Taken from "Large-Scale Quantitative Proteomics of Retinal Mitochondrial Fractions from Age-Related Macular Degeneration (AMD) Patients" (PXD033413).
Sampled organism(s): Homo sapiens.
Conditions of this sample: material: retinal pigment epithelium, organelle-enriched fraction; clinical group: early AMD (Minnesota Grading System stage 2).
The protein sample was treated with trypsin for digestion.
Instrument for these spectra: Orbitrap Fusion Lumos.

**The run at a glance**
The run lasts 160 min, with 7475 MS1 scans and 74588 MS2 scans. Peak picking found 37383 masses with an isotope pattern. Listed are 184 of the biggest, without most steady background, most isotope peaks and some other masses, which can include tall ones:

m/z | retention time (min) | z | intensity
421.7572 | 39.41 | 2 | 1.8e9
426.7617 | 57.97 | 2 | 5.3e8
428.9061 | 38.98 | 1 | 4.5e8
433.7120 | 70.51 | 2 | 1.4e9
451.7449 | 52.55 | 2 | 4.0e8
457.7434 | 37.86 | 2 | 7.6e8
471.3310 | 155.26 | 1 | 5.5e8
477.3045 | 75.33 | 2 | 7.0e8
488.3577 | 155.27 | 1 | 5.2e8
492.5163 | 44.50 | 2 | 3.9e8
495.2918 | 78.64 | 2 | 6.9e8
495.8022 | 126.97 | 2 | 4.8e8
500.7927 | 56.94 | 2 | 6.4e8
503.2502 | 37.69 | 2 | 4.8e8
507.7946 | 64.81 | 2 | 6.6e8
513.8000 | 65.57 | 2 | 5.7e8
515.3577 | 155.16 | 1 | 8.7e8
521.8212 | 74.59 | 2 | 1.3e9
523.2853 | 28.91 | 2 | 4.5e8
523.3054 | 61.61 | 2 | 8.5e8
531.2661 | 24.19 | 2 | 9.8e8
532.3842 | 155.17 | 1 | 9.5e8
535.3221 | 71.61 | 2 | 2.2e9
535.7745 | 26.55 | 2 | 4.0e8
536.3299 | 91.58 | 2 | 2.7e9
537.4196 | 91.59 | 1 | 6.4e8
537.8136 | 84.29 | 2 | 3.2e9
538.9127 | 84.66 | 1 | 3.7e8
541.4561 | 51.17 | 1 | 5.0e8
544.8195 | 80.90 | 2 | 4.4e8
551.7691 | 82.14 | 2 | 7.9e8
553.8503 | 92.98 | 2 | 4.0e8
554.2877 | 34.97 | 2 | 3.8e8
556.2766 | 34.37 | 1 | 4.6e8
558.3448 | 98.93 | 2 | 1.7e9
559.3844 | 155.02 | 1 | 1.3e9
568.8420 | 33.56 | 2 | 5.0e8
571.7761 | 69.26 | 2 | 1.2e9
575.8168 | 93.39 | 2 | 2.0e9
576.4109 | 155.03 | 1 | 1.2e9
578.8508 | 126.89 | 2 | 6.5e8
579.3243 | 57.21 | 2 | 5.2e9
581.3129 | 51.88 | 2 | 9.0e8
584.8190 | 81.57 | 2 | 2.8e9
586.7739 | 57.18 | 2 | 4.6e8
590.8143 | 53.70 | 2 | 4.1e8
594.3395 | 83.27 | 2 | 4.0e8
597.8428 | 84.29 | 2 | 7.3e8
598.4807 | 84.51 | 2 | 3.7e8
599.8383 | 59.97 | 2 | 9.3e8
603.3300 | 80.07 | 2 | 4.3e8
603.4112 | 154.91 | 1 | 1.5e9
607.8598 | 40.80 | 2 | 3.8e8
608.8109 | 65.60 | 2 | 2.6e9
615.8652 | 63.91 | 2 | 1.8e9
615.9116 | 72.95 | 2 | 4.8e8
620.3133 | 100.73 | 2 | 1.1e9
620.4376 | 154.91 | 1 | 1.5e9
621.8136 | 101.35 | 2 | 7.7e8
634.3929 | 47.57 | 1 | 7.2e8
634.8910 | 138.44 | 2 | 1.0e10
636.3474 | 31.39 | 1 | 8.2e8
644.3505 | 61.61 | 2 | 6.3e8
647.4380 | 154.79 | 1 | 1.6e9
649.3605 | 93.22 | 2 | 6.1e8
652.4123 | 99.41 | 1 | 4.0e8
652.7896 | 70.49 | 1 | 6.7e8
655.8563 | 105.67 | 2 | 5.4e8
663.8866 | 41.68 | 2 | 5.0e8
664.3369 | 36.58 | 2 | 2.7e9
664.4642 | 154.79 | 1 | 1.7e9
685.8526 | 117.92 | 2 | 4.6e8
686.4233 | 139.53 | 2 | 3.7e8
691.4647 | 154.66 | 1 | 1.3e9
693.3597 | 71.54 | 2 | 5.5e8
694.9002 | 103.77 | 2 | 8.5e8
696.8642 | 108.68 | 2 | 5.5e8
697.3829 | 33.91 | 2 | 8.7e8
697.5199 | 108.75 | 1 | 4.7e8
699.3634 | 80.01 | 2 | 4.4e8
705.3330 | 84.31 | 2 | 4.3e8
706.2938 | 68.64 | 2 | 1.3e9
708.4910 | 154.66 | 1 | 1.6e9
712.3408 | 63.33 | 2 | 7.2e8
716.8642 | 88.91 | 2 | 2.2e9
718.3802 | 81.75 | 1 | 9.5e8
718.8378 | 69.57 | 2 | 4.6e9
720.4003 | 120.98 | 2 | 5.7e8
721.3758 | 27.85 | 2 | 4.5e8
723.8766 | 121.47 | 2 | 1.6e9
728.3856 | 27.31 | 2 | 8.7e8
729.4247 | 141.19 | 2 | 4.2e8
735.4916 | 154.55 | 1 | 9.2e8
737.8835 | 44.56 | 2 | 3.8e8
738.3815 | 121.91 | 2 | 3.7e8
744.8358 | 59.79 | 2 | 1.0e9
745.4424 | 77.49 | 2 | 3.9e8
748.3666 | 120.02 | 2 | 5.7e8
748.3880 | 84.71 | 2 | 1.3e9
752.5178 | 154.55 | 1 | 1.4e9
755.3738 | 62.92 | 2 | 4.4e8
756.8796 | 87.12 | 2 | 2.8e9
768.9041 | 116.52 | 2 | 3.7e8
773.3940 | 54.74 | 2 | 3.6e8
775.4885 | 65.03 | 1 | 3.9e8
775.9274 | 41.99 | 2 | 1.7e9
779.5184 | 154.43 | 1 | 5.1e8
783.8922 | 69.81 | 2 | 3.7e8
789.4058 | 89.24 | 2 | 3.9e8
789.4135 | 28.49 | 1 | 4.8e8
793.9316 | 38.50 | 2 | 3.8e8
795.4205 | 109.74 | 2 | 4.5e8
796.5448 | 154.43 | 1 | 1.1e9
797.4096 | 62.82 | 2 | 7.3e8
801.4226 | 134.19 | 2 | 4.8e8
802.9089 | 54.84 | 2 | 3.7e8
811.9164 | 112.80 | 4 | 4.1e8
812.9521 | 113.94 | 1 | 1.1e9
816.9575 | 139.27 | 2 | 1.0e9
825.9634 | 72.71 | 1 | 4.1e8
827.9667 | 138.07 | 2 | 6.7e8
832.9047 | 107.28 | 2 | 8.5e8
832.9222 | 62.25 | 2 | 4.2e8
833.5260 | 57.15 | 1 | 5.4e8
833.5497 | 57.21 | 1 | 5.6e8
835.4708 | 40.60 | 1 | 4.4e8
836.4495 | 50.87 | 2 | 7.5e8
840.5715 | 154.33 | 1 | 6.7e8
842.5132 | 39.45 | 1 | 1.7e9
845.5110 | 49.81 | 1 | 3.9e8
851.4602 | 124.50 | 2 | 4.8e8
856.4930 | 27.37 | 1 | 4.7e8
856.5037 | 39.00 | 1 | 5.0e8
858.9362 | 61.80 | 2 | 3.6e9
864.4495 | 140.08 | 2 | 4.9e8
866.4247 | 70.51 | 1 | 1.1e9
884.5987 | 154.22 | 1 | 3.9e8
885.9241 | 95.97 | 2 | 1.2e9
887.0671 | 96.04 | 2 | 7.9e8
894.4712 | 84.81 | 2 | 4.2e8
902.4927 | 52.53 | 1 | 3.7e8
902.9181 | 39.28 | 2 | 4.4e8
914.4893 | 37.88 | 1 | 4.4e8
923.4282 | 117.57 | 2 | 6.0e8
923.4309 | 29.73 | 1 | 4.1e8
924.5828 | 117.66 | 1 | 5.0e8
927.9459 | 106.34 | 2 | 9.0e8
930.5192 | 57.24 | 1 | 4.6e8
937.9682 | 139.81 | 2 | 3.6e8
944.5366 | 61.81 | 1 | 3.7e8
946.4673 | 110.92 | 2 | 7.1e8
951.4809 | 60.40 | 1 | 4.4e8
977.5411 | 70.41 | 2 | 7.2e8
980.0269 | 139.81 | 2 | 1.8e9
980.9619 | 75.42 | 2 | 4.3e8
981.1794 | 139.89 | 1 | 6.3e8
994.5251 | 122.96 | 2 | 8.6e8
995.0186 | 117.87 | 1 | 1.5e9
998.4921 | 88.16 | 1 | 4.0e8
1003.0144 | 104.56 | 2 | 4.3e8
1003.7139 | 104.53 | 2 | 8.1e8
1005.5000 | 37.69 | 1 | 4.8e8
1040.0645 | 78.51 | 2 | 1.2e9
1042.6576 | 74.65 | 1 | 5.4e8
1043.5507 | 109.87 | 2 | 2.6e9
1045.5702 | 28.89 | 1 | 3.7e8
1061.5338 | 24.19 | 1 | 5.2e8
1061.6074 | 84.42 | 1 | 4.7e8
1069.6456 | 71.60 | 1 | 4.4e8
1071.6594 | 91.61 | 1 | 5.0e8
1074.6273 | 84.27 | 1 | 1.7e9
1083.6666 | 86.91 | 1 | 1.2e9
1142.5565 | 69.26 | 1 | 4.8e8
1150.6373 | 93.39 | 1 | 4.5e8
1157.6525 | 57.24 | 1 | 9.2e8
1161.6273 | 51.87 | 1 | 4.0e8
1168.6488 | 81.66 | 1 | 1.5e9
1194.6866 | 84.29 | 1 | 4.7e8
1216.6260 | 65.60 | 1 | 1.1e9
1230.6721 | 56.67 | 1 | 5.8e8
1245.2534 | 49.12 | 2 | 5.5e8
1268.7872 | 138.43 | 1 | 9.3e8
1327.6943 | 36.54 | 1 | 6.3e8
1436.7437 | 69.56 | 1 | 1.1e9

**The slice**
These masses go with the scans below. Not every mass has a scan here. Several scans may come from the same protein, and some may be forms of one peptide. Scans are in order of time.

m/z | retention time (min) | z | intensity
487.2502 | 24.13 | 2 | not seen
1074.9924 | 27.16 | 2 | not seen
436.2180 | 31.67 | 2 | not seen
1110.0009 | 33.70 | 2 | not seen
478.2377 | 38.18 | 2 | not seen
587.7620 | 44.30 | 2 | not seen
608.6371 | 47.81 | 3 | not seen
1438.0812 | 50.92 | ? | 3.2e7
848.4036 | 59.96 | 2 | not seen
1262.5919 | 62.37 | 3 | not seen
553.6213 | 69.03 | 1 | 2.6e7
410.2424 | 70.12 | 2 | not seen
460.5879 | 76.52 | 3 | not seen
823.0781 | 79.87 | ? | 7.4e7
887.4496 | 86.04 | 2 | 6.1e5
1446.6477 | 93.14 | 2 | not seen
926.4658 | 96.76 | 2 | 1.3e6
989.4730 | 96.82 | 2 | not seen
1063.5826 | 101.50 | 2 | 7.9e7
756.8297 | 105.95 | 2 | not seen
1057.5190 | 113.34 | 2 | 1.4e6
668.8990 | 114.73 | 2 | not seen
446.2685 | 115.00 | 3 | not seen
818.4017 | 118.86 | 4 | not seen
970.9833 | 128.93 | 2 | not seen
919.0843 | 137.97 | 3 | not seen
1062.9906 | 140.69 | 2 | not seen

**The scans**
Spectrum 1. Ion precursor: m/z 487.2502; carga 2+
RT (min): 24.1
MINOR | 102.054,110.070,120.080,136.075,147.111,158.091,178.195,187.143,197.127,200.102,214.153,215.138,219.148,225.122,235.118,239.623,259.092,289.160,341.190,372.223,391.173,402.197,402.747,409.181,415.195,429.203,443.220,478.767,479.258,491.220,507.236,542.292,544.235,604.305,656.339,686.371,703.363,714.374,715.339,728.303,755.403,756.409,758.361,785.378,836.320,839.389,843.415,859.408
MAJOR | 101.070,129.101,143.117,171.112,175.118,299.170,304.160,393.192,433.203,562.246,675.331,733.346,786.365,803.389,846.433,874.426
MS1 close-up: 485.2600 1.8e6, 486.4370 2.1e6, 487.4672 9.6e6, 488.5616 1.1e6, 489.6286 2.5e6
ID: VAQLEEER
Reliability: secure, 99%
From: Myosin-14 (MYH14, Q7Z406) (or a close relative)
Fragment annotation:
- y5, 675.331
- y6, 803.389
- y4, 562.246
- y7, 874.426
- y6-H2O²⁺, 393.192
- a2, 143.117
- b2, 171.112
- y6-NH3, 786.365
- y2, 304.160
- b3, 299.170
- imm Q, 101.070
- y3, 433.203
- y1, 175.118
- y6-H2O, 785.378
- internal AQ, 200.102
- y4-H2O, 544.235
- y3-H2O, 415.195
- y7-NH3²⁺, 429.203
- internal EE, 259.092
- y6²⁺, 402.197
- imm E, 102.054
- y1-NH3, 158.091

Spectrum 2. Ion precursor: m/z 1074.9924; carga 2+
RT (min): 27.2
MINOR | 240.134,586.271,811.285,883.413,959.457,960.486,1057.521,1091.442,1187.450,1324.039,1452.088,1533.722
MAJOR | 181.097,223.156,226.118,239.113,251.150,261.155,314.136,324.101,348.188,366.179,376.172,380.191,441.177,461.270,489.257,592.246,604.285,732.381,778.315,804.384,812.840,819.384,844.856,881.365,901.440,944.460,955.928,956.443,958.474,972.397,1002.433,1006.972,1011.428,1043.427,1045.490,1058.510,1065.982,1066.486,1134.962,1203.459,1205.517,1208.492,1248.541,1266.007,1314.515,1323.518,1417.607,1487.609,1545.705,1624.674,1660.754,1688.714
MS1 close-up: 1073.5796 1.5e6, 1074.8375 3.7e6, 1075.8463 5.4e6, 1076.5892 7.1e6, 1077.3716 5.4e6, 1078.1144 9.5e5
ID: HTHIDKPDC[Carbamidomethyl]SGPPMDISNK
Reliability: secure, 99%
From: Transmembrane 9 superfamily member 2 (TM9SF2, Q99805)
Fragment annotation:
- y13, 1417.607
- b5, 604.285
- y8, 901.440
- y4, 461.270
- b2, 239.113
- b6, 732.381
- prec-NH3²⁺, 1066.486
- y3, 348.188
- b11, 1248.541
- prec-H2O²⁺, 1065.982
- y11, 1205.517
- y17²⁺, 955.928
- y14, 1545.705
- b8, 944.460
- internal PPMD, 441.177
- y15, 1660.754
- y7, 804.384
- b15²⁺, 844.856
- b4, 489.257
- internal HI, 251.150
- b15, 1688.714
- y10, 1045.490
- y2, 261.155
- y9, 958.474
- internal HI-CO, 223.156
- internal HID, 366.179
- b3, 376.172
- b5-H2O, 586.271

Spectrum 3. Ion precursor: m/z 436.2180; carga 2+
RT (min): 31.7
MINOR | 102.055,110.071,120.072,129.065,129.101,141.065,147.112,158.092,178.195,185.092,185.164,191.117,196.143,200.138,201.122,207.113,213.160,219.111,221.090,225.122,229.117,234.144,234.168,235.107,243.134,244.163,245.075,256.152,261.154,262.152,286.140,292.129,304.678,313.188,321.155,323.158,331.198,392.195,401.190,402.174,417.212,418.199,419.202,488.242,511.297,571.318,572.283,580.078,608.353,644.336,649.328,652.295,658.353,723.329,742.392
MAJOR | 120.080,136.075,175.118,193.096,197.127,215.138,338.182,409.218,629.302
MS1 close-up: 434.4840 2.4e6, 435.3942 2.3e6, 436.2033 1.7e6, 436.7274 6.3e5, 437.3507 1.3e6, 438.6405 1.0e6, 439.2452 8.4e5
ID: ELGYAYR
Reliability: secure, 99%
From: Peroxisomal acyl-coenzyme A oxidase 2 (ACOX2, Q99424)
Fragment annotation:
- y5, 629.302
- y3, 409.218
- imm Y, 136.075
- y1, 175.118
- a2, 215.138
- internal GY-CO, 193.096
- y2, 338.182
- b2-H2O, 225.122
- y4, 572.283
- y1-NH3, 158.092
- y2-NH3, 321.155
- internal YA, 235.107
- internal GYA, 292.129
- y3-NH3, 392.195
- a1, 102.055
- y6, 742.392
- internal YA-CO, 207.113
- internal GY, 221.090
- b2, 243.134

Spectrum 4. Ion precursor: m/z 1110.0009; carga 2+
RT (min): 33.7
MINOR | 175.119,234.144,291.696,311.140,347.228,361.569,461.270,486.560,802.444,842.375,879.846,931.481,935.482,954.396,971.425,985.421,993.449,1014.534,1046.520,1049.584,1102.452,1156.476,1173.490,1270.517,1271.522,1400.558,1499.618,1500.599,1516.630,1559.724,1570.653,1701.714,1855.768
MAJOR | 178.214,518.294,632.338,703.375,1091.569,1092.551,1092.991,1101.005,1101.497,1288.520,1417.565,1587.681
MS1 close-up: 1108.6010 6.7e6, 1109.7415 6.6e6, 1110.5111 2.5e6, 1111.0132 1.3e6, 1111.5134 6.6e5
ID: QAQQDRDEMADEVANGNLSK
Reliability: secure, 99%
From: Myosin-14 (MYH14, Q7Z406)
Fragment annotation:
- prec-NH3²⁺, 1101.497
- b11, 1288.520
- b14, 1587.681
- y7, 703.375
- prec-H2O²⁺, 1101.005
- b12, 1417.565
- y5, 518.294
- y6, 632.338
- y2, 234.144
- b13, 1516.630
- y3, 347.228
- b12-NH3, 1400.558
- b13-NH3, 1499.618
- b15, 1701.714
- b14-NH3, 1570.653
- y9, 931.481
- y10, 1046.520
- b11-H2O isotope, 1271.522
- b9, 1102.452
- b10-NH3, 1156.476
- y8, 802.444
- y4, 461.270
- b7, 842.375
- b8, 971.425
- b10, 1173.490
- b11-H2O, 1270.517
- b18²⁺, 993.449
- b17-NH3, 1855.768
- b8-NH3, 954.396
- b3-NH3, 311.140

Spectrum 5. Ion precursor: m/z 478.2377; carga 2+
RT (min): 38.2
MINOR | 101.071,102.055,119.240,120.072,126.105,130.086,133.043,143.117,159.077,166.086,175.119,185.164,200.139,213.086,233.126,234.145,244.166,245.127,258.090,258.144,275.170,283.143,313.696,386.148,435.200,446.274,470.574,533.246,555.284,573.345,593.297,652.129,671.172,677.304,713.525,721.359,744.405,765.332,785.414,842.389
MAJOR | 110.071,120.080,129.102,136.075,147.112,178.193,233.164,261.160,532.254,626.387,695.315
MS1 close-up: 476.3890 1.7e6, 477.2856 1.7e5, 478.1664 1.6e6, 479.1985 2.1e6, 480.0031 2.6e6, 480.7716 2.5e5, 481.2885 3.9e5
ID: LFYPC[Carbamidomethyl]QK
Reliability: secure, 99%
From: Platelet-activating factor acetylhydrolase 2, cytoplasmic (PAFAH2, Q99487)
Fragment annotation:
- imm F, 120.080
- y4, 532.254
- a2, 233.164
- imm Y, 136.075
- y5, 695.315
- b2, 261.160
- y1-H2O, 129.102
- y1, 147.112
- y3, 435.200
- y6, 842.389
- y2, 275.170
- internal PC[Carbamidomethyl], 258.090
- internal PC[Carbamidomethyl]Q, 386.148
- y2-NH3, 258.144
- y1-NH3, 130.086
- imm C(cam), 133.043
- imm Q, 101.071

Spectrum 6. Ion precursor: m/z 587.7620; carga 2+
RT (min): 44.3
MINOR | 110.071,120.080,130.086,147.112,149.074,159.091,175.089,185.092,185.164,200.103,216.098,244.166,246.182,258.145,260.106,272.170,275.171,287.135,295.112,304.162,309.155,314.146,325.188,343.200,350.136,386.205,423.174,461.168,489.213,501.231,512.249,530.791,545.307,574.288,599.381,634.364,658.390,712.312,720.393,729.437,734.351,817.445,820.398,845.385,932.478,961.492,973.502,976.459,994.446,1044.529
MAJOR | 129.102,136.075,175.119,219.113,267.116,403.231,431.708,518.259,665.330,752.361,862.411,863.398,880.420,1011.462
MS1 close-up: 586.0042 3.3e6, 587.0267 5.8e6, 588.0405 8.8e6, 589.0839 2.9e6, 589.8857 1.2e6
ID: YMQSFDVER
Reliability: secure, 99%
From: Peroxisomal acyl-coenzyme A oxidase 2 (ACOX2, Q99424)
Fragment annotation:
- y7, 880.420
- y6, 752.361
- a2, 267.116
- y7-NH3, 863.398
- imm Y, 136.075
- y3, 403.231
- y1, 175.119
- y5, 665.330
- y8, 1011.462
- y7-H2O, 862.411
- y7-H2O²⁺, 431.708
- y4, 518.259
- b2, 295.112
- y2, 304.162
- imm F, 120.080
- internal MQ, 260.106
- b3, 423.174
- internal SFD, 350.136
- y6-H2O, 734.351
- y2-NH3, 287.135
- y4-NH3, 501.231
- internal QS, 216.098
- y3-NH3, 386.205
- y8-NH3, 994.446

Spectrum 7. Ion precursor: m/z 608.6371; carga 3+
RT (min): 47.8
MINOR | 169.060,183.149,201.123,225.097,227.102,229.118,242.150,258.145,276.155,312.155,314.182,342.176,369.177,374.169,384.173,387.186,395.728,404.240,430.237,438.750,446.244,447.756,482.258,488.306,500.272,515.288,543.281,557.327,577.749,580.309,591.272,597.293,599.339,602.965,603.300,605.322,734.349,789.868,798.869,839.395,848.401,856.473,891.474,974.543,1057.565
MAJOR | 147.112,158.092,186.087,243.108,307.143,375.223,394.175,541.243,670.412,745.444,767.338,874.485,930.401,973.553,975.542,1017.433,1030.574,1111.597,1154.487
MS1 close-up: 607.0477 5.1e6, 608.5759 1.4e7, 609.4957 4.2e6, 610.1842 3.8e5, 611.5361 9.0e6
ID: KVESIIHSYPEFSC[Carbamidomethyl]K
Reliability: secure, 99%
From: Peroxisomal acyl-coenzyme A oxidase 2 (ACOX2, Q99424)
Fragment annotation:
- y6, 767.338
- y8, 1017.433
- y7, 930.401
- b6, 670.412
- y2, 307.143
- y1, 147.112
- y4, 541.243
- y9, 1154.487
- y3, 394.175
- y14²⁺, 848.401
- y9²⁺, 577.749
- b8-H2O²⁺, 438.750
- b7²⁺, 404.240
- b8²⁺, 447.756
- y6²⁺, 384.173
- y13²⁺, 798.869
- prec-NH3³⁺ isotope, 603.300
- y13-H2O²⁺, 789.868
- prec-NH3³⁺, 602.965
- b5, 557.327
- internal PEF, 374.169
- b9, 1057.565
- b7-NH3²⁺, 395.728
- y12²⁺, 734.349
- b14²⁺, 839.395
Probable second peptide in the scan: NAGVEGSLIVEK, 2+, precursor 608.33. Ions: b2 186.087, b3 243.108, y2 276.155, b4 342.176, y3 375.223, y4 488.306, y7 745.444, y8 874.485, y9 973.553, y10 1030.574

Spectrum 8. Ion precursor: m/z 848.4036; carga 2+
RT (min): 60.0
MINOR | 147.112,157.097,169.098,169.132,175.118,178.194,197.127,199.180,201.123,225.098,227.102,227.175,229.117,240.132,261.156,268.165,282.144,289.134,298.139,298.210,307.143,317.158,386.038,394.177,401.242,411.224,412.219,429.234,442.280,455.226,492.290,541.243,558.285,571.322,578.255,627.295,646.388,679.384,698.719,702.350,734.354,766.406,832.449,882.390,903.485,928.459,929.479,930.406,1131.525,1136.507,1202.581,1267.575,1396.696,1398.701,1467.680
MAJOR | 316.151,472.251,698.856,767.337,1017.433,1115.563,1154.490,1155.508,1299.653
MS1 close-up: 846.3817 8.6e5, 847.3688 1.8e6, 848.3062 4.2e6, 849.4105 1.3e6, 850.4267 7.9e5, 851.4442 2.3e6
Against scan 7, the neutral mass is about 128.10 Da lighter. The peaks in common include scan 7's y2, y3, y4, y6, y7, y8, y9 and y12²⁺. Moved by the same mass: that scan's b5 to 429.234 (b4 here), b9 to 929.479 (b8 here).
ID: VESIIHSYPEFSC[Carbamidomethyl]K
Reliability: secure, 99%
From: Peroxisomal acyl-coenzyme A oxidase 2 (ACOX2, Q99424)
Fragment annotation:
- y6, 767.337
- y8, 1017.433
- b3, 316.151
- y9, 1154.490
- b3-H2O, 298.139
- y2, 307.143
- b2, 229.117
- b4-H2O, 411.224
- y7, 930.406
- y3, 394.177
- a2, 201.123
- y1, 147.112
- y10, 1267.575
- y4, 541.243
- b7, 766.406
- b4, 429.234
- a4, 401.242
- b6, 679.384
- b8, 929.479
- y12, 1467.680
- y12²⁺, 734.354
- y2-H2O, 289.134

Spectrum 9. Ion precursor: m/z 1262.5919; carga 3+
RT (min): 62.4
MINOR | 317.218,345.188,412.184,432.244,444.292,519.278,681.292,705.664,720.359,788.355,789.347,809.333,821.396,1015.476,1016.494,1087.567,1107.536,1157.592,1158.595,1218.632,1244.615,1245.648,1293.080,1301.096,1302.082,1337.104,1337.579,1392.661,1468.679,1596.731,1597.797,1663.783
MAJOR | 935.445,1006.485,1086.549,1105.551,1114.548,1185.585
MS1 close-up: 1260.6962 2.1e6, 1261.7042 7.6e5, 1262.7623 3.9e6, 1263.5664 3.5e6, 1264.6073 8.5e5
ID: STRPGSSDINVAPGEQGPDQEETNTLVANTSNSN[Deamidated]GLK
Reliability: probable, 90%
From: Proton-coupled zinc antiporter SLC30A1 (SLC30A1, Q9Y6M5)
Fragment annotation:
- b12, 1185.585
- y10, 1006.485
- b11, 1114.548
- y9, 935.445
- y11, 1105.551
- a11, 1086.549
- a12 isotope, 1158.595
- a12, 1157.592
- y25²⁺, 1301.096
- b8, 788.355
- y3, 317.218
- y12, 1218.632
- y8, 821.396
- b10, 1015.476
- y5, 519.278
- b15, 1468.679
- b3, 345.188
- y7, 720.359
- internal PGEQ, 412.184
- y4, 432.244

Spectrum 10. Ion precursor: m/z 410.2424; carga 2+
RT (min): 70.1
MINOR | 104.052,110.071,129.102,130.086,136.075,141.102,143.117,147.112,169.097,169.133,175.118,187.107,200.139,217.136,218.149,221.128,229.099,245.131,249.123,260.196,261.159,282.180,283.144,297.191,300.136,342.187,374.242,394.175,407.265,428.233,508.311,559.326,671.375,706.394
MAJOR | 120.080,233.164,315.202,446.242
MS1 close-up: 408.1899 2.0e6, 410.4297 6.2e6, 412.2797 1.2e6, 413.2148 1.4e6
ID: LFLMPAK
Reliability: secure, 99%
From: Electrogenic sodium bicarbonate cotransporter 4 (SLC4A5, Q9BY07)
Fragment annotation:
- y3, 315.202
- imm F, 120.080
- a2, 233.164
- y4, 446.242
- y5, 559.326
- b2, 261.159
- y1, 147.112
- y6, 706.394
- y2, 218.149
- internal PA, 169.097
- y1-H2O, 129.102
- y3-H2O, 297.191
- y1-NH3, 130.086
- internal LM-CO, 217.136
- internal MPA, 300.136
- internal PA-CO, 141.102
- internal LM, 245.131
- y4-H2O, 428.233
- y2-H2O, 200.139
- b3, 374.242
- internal MP, 229.099
- imm M, 104.052
- internal LMP, 342.187

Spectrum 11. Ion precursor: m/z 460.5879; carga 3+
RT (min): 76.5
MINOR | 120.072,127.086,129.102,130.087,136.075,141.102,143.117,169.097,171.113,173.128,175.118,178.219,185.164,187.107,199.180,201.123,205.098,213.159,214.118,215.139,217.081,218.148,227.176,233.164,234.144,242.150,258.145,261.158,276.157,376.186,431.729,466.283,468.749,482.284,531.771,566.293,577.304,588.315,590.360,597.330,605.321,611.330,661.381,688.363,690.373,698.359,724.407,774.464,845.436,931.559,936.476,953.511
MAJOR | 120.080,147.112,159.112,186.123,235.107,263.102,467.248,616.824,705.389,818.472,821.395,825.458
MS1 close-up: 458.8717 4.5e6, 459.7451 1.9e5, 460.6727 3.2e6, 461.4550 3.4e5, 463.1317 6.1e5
ID: SVDFLLDSSLRK
Reliability: secure, 99%
From: Mitochondrial fission process protein 1 (MTFP1, Q9UDX5)
Fragment annotation:
- a2, 159.112
- imm F, 120.080
- y6, 705.389
- y7, 818.472
- y1, 147.112
- y5, 590.360
- internal DFL, 376.186
- y1-H2O, 129.102
- y8, 931.559
- b2, 187.107
- y10²⁺, 597.330
- y8²⁺, 466.283
- y1-NH3, 130.087
- y6-NH3, 688.363
- b2-H2O, 169.097

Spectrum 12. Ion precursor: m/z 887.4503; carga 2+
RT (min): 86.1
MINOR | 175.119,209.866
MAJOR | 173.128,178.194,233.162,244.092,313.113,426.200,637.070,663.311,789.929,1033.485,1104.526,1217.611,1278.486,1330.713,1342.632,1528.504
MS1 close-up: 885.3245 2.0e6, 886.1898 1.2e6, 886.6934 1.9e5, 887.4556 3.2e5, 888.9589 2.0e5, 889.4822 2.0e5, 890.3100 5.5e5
ID: NESILLAQEISNEASR
Reliability: probable, 90%
From: Ubiquitin carboxyl-terminal hydrolase 9Y (USP9Y, O00507)
Fragment annotation:
- y10, 1104.526
- y11, 1217.611
- y9, 1033.485
- y12, 1330.713
- b3-H2O, 313.113
- b2, 244.092
- b4-H2O, 426.200
- y6, 663.311
- y1, 175.119

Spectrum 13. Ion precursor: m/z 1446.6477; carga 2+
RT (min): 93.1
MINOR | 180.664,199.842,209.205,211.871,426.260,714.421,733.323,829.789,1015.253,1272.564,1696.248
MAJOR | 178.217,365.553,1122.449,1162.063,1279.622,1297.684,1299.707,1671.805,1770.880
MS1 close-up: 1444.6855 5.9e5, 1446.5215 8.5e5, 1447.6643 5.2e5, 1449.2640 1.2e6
ID: TC[Carbamidomethyl]DIKDPSQNINWVVPEGGGGPAYNGM[Oxidation]
Reliability: uncertain, 60%
From: Electron transfer flavoprotein-ubiquinone oxidoreductase, mitochondrial (ETFDH, Q16134), if the peptide is right
Fragment annotation:
- y12, 1122.449
- b15, 1770.880
- b14, 1671.805
- b6, 733.323
- b11, 1272.564

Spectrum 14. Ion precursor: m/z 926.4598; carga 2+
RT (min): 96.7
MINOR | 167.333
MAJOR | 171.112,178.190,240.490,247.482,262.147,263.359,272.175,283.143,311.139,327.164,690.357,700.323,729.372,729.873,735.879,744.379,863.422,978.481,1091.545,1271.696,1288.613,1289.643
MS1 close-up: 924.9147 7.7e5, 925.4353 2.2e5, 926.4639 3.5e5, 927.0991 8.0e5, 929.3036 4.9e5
ID: no reliable match

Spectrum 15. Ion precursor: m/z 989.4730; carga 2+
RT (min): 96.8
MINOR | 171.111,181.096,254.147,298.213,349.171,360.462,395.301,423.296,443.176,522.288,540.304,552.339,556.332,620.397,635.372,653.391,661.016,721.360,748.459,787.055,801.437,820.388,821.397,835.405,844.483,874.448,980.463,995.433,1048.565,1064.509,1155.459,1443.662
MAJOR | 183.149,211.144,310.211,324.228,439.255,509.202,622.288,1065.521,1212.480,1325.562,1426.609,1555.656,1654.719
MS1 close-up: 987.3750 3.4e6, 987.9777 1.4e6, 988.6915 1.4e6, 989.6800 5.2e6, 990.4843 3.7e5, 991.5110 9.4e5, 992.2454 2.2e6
ID: LPIVETLGC[Carbamidomethyl]C[Carbamidomethyl]NVIC[Carbamidomethyl]SDK
Reliability: secure, 99%
From: Calcium-transporting ATPase type 2C member 1 (ATP2C1, P98194)
Fragment annotation:
- y10, 1212.480
- b2, 211.144
- y4, 509.202
- a2, 183.149
- y12, 1426.609
- y5, 622.288
- y13, 1555.656
- y11, 1325.562
- internal PIV, 310.211
- internal PIVE, 439.255
- y14, 1654.719
- b3, 324.228
- b4, 423.296
- b6-H2O, 635.372
- y8, 995.433
- y9, 1155.459
- y3, 349.171
- b6, 653.391
- b5, 552.339
- a4, 395.301
- y6, 721.360
- y7, 835.405
- b7-H2O, 748.459
- internal PIVET, 540.304
- prec-H2O²⁺, 980.463

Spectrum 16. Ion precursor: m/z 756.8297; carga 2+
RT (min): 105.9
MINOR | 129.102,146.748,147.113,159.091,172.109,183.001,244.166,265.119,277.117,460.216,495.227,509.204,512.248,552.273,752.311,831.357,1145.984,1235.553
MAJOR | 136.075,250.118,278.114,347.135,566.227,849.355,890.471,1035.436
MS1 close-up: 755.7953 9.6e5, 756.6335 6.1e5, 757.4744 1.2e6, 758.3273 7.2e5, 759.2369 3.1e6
ID: NYSLWPWGSC[Carbamidomethyl]DK
Reliability: secure, 99%
From: Protein O-mannosyl-transferase TMEM260 (TMEM260, Q9NX78)
Fragment annotation:
- y7, 849.355
- b3-H2O, 347.135
- b2, 278.114
- a2, 250.118
- imm Y, 136.075
- y8, 1035.436
- y5, 566.227
- y6, 752.311
- y10, 1235.553
- y1-H2O, 129.102
- b4-H2O, 460.216
- y4, 509.204
- imm W, 159.091
- y1, 147.113

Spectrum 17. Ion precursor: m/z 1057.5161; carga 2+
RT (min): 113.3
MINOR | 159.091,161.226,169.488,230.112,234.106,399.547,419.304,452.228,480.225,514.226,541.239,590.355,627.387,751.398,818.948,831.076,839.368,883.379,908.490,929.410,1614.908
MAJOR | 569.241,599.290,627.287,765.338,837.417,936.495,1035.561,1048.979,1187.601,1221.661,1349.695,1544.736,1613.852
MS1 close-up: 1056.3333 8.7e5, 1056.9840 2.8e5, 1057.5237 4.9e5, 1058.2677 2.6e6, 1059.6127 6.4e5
ID: LNDHFPLVVWQTGSGTQTN
Reliability: probable, 90%
From: Fumarate hydratase, mitochondrial (FH, P07954)
Fragment annotation:
- b5, 627.287
- b9, 1035.561
- b8, 936.495
- b11, 1349.695
- b7, 837.417
- y8, 765.338
- a5, 599.290
- b10, 1221.661
- a4, 452.228
- b4, 480.225
- imm W, 159.091
- internal QT, 230.112
- y2, 234.106

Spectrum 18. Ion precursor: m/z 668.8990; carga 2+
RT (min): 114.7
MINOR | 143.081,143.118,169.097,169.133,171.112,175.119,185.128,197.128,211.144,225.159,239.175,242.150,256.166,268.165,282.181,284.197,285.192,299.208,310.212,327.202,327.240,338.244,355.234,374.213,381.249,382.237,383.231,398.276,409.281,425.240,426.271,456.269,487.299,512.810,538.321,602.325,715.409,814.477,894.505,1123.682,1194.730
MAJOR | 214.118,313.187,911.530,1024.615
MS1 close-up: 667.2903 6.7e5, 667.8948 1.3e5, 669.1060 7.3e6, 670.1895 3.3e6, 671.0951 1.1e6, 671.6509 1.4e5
ID: AAAVLPVLDLAQR
Reliability: secure, 99%
From: NADH dehydrogenase [ubiquinone] flavoprotein 2, mitochondrial (NDUFV2, P19404)
Fragment annotation:
- y8, 911.530
- b3, 214.118
- b4, 313.187
- y9, 1024.615
- a4, 285.192
- y4, 487.299
- y6, 715.409
- y8²⁺, 456.269
- internal VLPV, 409.281
- internal AAVL, 355.234
- a5, 398.276
- b2, 143.081
- internal AVLP, 381.249
- y7, 814.477
- b5, 426.271
- internal AAV, 242.150
- y5, 602.325
- y10, 1123.682
- internal VLP, 310.212
- internal AV-CO, 143.118
- internal AVL, 284.197
- internal PV, 197.128
- internal PV-CO, 169.133
- y8-NH3, 894.505
- y1, 175.119
- internal AV, 171.112
- y3, 374.213
- y9²⁺, 512.810
- internal PVLDL, 538.321
- internal LA, 185.128
- internal PVLD, 425.240
- internal LP, 211.144
- y11, 1194.730

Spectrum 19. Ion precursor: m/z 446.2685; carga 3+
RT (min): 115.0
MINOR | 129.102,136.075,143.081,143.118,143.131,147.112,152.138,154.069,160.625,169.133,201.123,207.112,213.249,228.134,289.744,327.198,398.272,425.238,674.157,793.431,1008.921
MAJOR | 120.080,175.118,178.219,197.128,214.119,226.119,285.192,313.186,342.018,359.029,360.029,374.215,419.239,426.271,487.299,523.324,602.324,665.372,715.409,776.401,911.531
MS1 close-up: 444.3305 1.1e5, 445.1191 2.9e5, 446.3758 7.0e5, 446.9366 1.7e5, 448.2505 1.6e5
Same neutral mass as scan 18, in a different charge state and at about the same time. The peaks in common include scan 18's b4, b5, y1, y3, y4, y5, y6 and y8.
ID: AAAVLPVLDLAQR
Reliability: secure, 99%
From: NADH dehydrogenase [ubiquinone] flavoprotein 2, mitochondrial (NDUFV2, P19404)
Fragment annotation:
- y5, 602.324
- y6, 715.409
- y4, 487.299
- y3, 374.215
- y8, 911.531
- b4, 313.186
- b5, 426.271
- y1, 175.118
- b3, 214.119
- b6, 523.324
- a4, 285.192
- internal PV, 197.128
- internal PV-CO, 169.133
- b2, 143.081
- internal PVLD, 425.238

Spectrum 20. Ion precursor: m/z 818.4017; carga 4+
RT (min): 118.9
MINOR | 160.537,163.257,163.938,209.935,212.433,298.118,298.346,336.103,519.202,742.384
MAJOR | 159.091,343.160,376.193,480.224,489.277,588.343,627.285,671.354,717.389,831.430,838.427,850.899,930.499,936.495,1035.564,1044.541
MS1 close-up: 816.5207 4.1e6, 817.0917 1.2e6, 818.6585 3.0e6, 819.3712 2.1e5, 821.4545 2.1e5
Compared with scan 17, the neutral mass is about 1156.56 Da heavier. Recurring here: scan 17's b4, b5, b8 and b9.
ID: LNDHFPLVVWQTGSGTQTNMNVNEVISNR
Reliability: probable, 90%
From: Fumarate hydratase, mitochondrial (FH, P07954)
Fragment annotation:
- b9, 1035.564
- imm W, 159.091
- y7, 831.430
- y4, 489.277
- b8, 936.495
- y9, 1044.541
- y3, 376.193
- y8, 930.499
- y5, 588.343
- b5, 627.285
- y6, 717.389
- b4, 480.224
- b3, 343.160

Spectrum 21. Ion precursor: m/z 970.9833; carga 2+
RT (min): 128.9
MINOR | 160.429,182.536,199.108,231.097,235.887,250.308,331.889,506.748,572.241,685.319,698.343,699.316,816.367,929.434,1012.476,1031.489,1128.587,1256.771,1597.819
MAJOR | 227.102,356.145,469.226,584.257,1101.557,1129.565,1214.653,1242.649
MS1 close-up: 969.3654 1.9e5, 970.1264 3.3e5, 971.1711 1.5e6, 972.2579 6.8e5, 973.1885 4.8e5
ID: RGNEDIMITVIPEEIDP
Reliability: secure, 99%
From: Serine protease HTRA1 (HTRA1, Q92743)
Fragment annotation:
- b11, 1242.649
- y5-H2O, 584.257
- b10, 1129.565
- internal PEE, 356.145
- a11, 1214.653
- internal PE, 227.102
- internal IPEE, 469.226
- b5, 572.241
- y6, 699.316
- y2, 231.097
- b7, 816.367
- b9-H2O, 1012.476
- b6, 685.319
- internal PE-CO, 199.108
- b9-H2O²⁺, 506.748

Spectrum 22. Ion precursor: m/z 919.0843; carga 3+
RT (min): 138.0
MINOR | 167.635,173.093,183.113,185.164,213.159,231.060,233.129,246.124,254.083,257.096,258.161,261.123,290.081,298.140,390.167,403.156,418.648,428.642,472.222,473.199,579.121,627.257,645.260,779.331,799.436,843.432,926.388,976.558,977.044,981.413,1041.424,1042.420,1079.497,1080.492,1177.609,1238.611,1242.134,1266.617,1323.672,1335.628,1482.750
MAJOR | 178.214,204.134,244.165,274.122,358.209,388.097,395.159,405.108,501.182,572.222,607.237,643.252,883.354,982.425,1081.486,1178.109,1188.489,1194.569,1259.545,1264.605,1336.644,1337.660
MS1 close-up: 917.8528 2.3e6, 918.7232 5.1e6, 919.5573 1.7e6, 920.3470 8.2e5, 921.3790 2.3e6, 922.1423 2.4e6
ID: LDSVESVLPYEYTAFDFC[Carbamidomethyl]QASEGK
Reliability: probable, 90%
From: Transmembrane 9 superfamily member 2 (TM9SF2, Q99805)
Fragment annotation:
- y10, 1188.489
- y2, 204.134
- y11, 1259.545
- y7, 779.331
- b3-H2O, 298.140
- y9 isotope, 1042.420
- y8, 926.388
- y7²⁺, 390.167
- y9, 1041.424
- b8, 843.432
- y5²⁺, 246.124

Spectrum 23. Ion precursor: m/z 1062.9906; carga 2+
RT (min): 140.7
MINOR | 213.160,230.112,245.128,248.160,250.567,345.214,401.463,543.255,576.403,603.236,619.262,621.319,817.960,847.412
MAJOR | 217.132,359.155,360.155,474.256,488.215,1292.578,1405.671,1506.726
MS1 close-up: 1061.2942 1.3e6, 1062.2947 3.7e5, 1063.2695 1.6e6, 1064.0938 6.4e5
ID: PFDQMTIEDLNEAFPETK
Reliability: secure, 99%
From: ATP synthase peripheral stalk subunit d, mitochondrial (ATP5PD, O75947)
Fragment annotation:
- y4, 474.256
- b3, 360.155
- b4, 488.215
- y11, 1292.578
- a2, 217.132
- y12, 1405.671
- y13, 1506.726
- y5, 621.319
- b2, 245.128
- b5, 619.262
- y2, 248.160

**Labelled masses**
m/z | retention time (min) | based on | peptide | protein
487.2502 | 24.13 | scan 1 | VAQLEEER | MYH14 (or a close relative)
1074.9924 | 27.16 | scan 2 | HTHIDKPDC[Carbamidomethyl]SGPPMDISNK | TM9SF2
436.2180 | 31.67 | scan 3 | ELGYAYR | ACOX2
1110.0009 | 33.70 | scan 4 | QAQQDRDEMADEVANGNLSK | MYH14
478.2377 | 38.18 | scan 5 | LFYPC[Carbamidomethyl]QK | PAFAH2
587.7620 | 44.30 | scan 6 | YMQSFDVER | ACOX2
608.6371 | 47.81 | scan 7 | KVESIIHSYPEFSC[Carbamidomethyl]K | ACOX2
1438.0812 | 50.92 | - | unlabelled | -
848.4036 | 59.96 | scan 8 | VESIIHSYPEFSC[Carbamidomethyl]K | ACOX2
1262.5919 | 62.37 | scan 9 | STRPGSSDINVAPGEQGPDQEETNTLVANTSNSN[Deamidated]GLK | SLC30A1
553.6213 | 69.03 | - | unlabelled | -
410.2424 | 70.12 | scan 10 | LFLMPAK | SLC4A5
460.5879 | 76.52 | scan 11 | SVDFLLDSSLRK | MTFP1
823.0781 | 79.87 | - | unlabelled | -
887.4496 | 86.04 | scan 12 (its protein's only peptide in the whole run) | NESILLAQEISNEASR | USP9Y (rests on one peptide)
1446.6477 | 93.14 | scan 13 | TC[Carbamidomethyl]DIKDPSQNINWVVPEGGGGPAYNGM[Oxidation] (uncertain) | ETFDH, if the peptide is right
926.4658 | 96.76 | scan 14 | unlabelled | -
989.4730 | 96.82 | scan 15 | LPIVETLGC[Carbamidomethyl]C[Carbamidomethyl]NVIC[Carbamidomethyl]SDK | ATP2C1
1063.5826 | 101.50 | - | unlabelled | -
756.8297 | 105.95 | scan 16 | NYSLWPWGSC[Carbamidomethyl]DK | TMEM260
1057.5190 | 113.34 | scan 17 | LNDHFPLVVWQTGSGTQTN | FH
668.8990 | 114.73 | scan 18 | AAAVLPVLDLAQR | NDUFV2
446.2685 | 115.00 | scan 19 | AAAVLPVLDLAQR | NDUFV2
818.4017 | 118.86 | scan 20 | LNDHFPLVVWQTGSGTQTNMNVNEVISNR | FH
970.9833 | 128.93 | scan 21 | RGNEDIMITVIPEEIDP | HTRA1
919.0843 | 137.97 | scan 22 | LDSVESVLPYEYTAFDFC[Carbamidomethyl]QASEGK | TM9SF2
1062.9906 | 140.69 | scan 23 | PFDQMTIEDLNEAFPETK | ATP5PD

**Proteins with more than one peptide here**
- Scans 1 and 4: 2 peptides of Myosin-14 (MYH14, Q7Z406). These scans cover residues 899-906 and 1722-1741 of its 1995 residues. 1 of the peptides could also come from a close relative.
- Scans 2 and 22: 2 peptides of Transmembrane 9 superfamily member 2 (TM9SF2, Q99805). These scans cover residues 67-90 and 242-260 of its 663 residues.
- Scans 3, 6, 7 and 8: 4 peptides of Peroxisomal acyl-coenzyme A oxidase 2 (ACOX2, Q99424). These scans cover residues 27-35, 52-66 and 102-108 of its 681 residues.
- Scans 17 and 20: 2 peptides of Fumarate hydratase, mitochondrial (FH, P07954). These scans cover residues 132-160 of its 510 residues.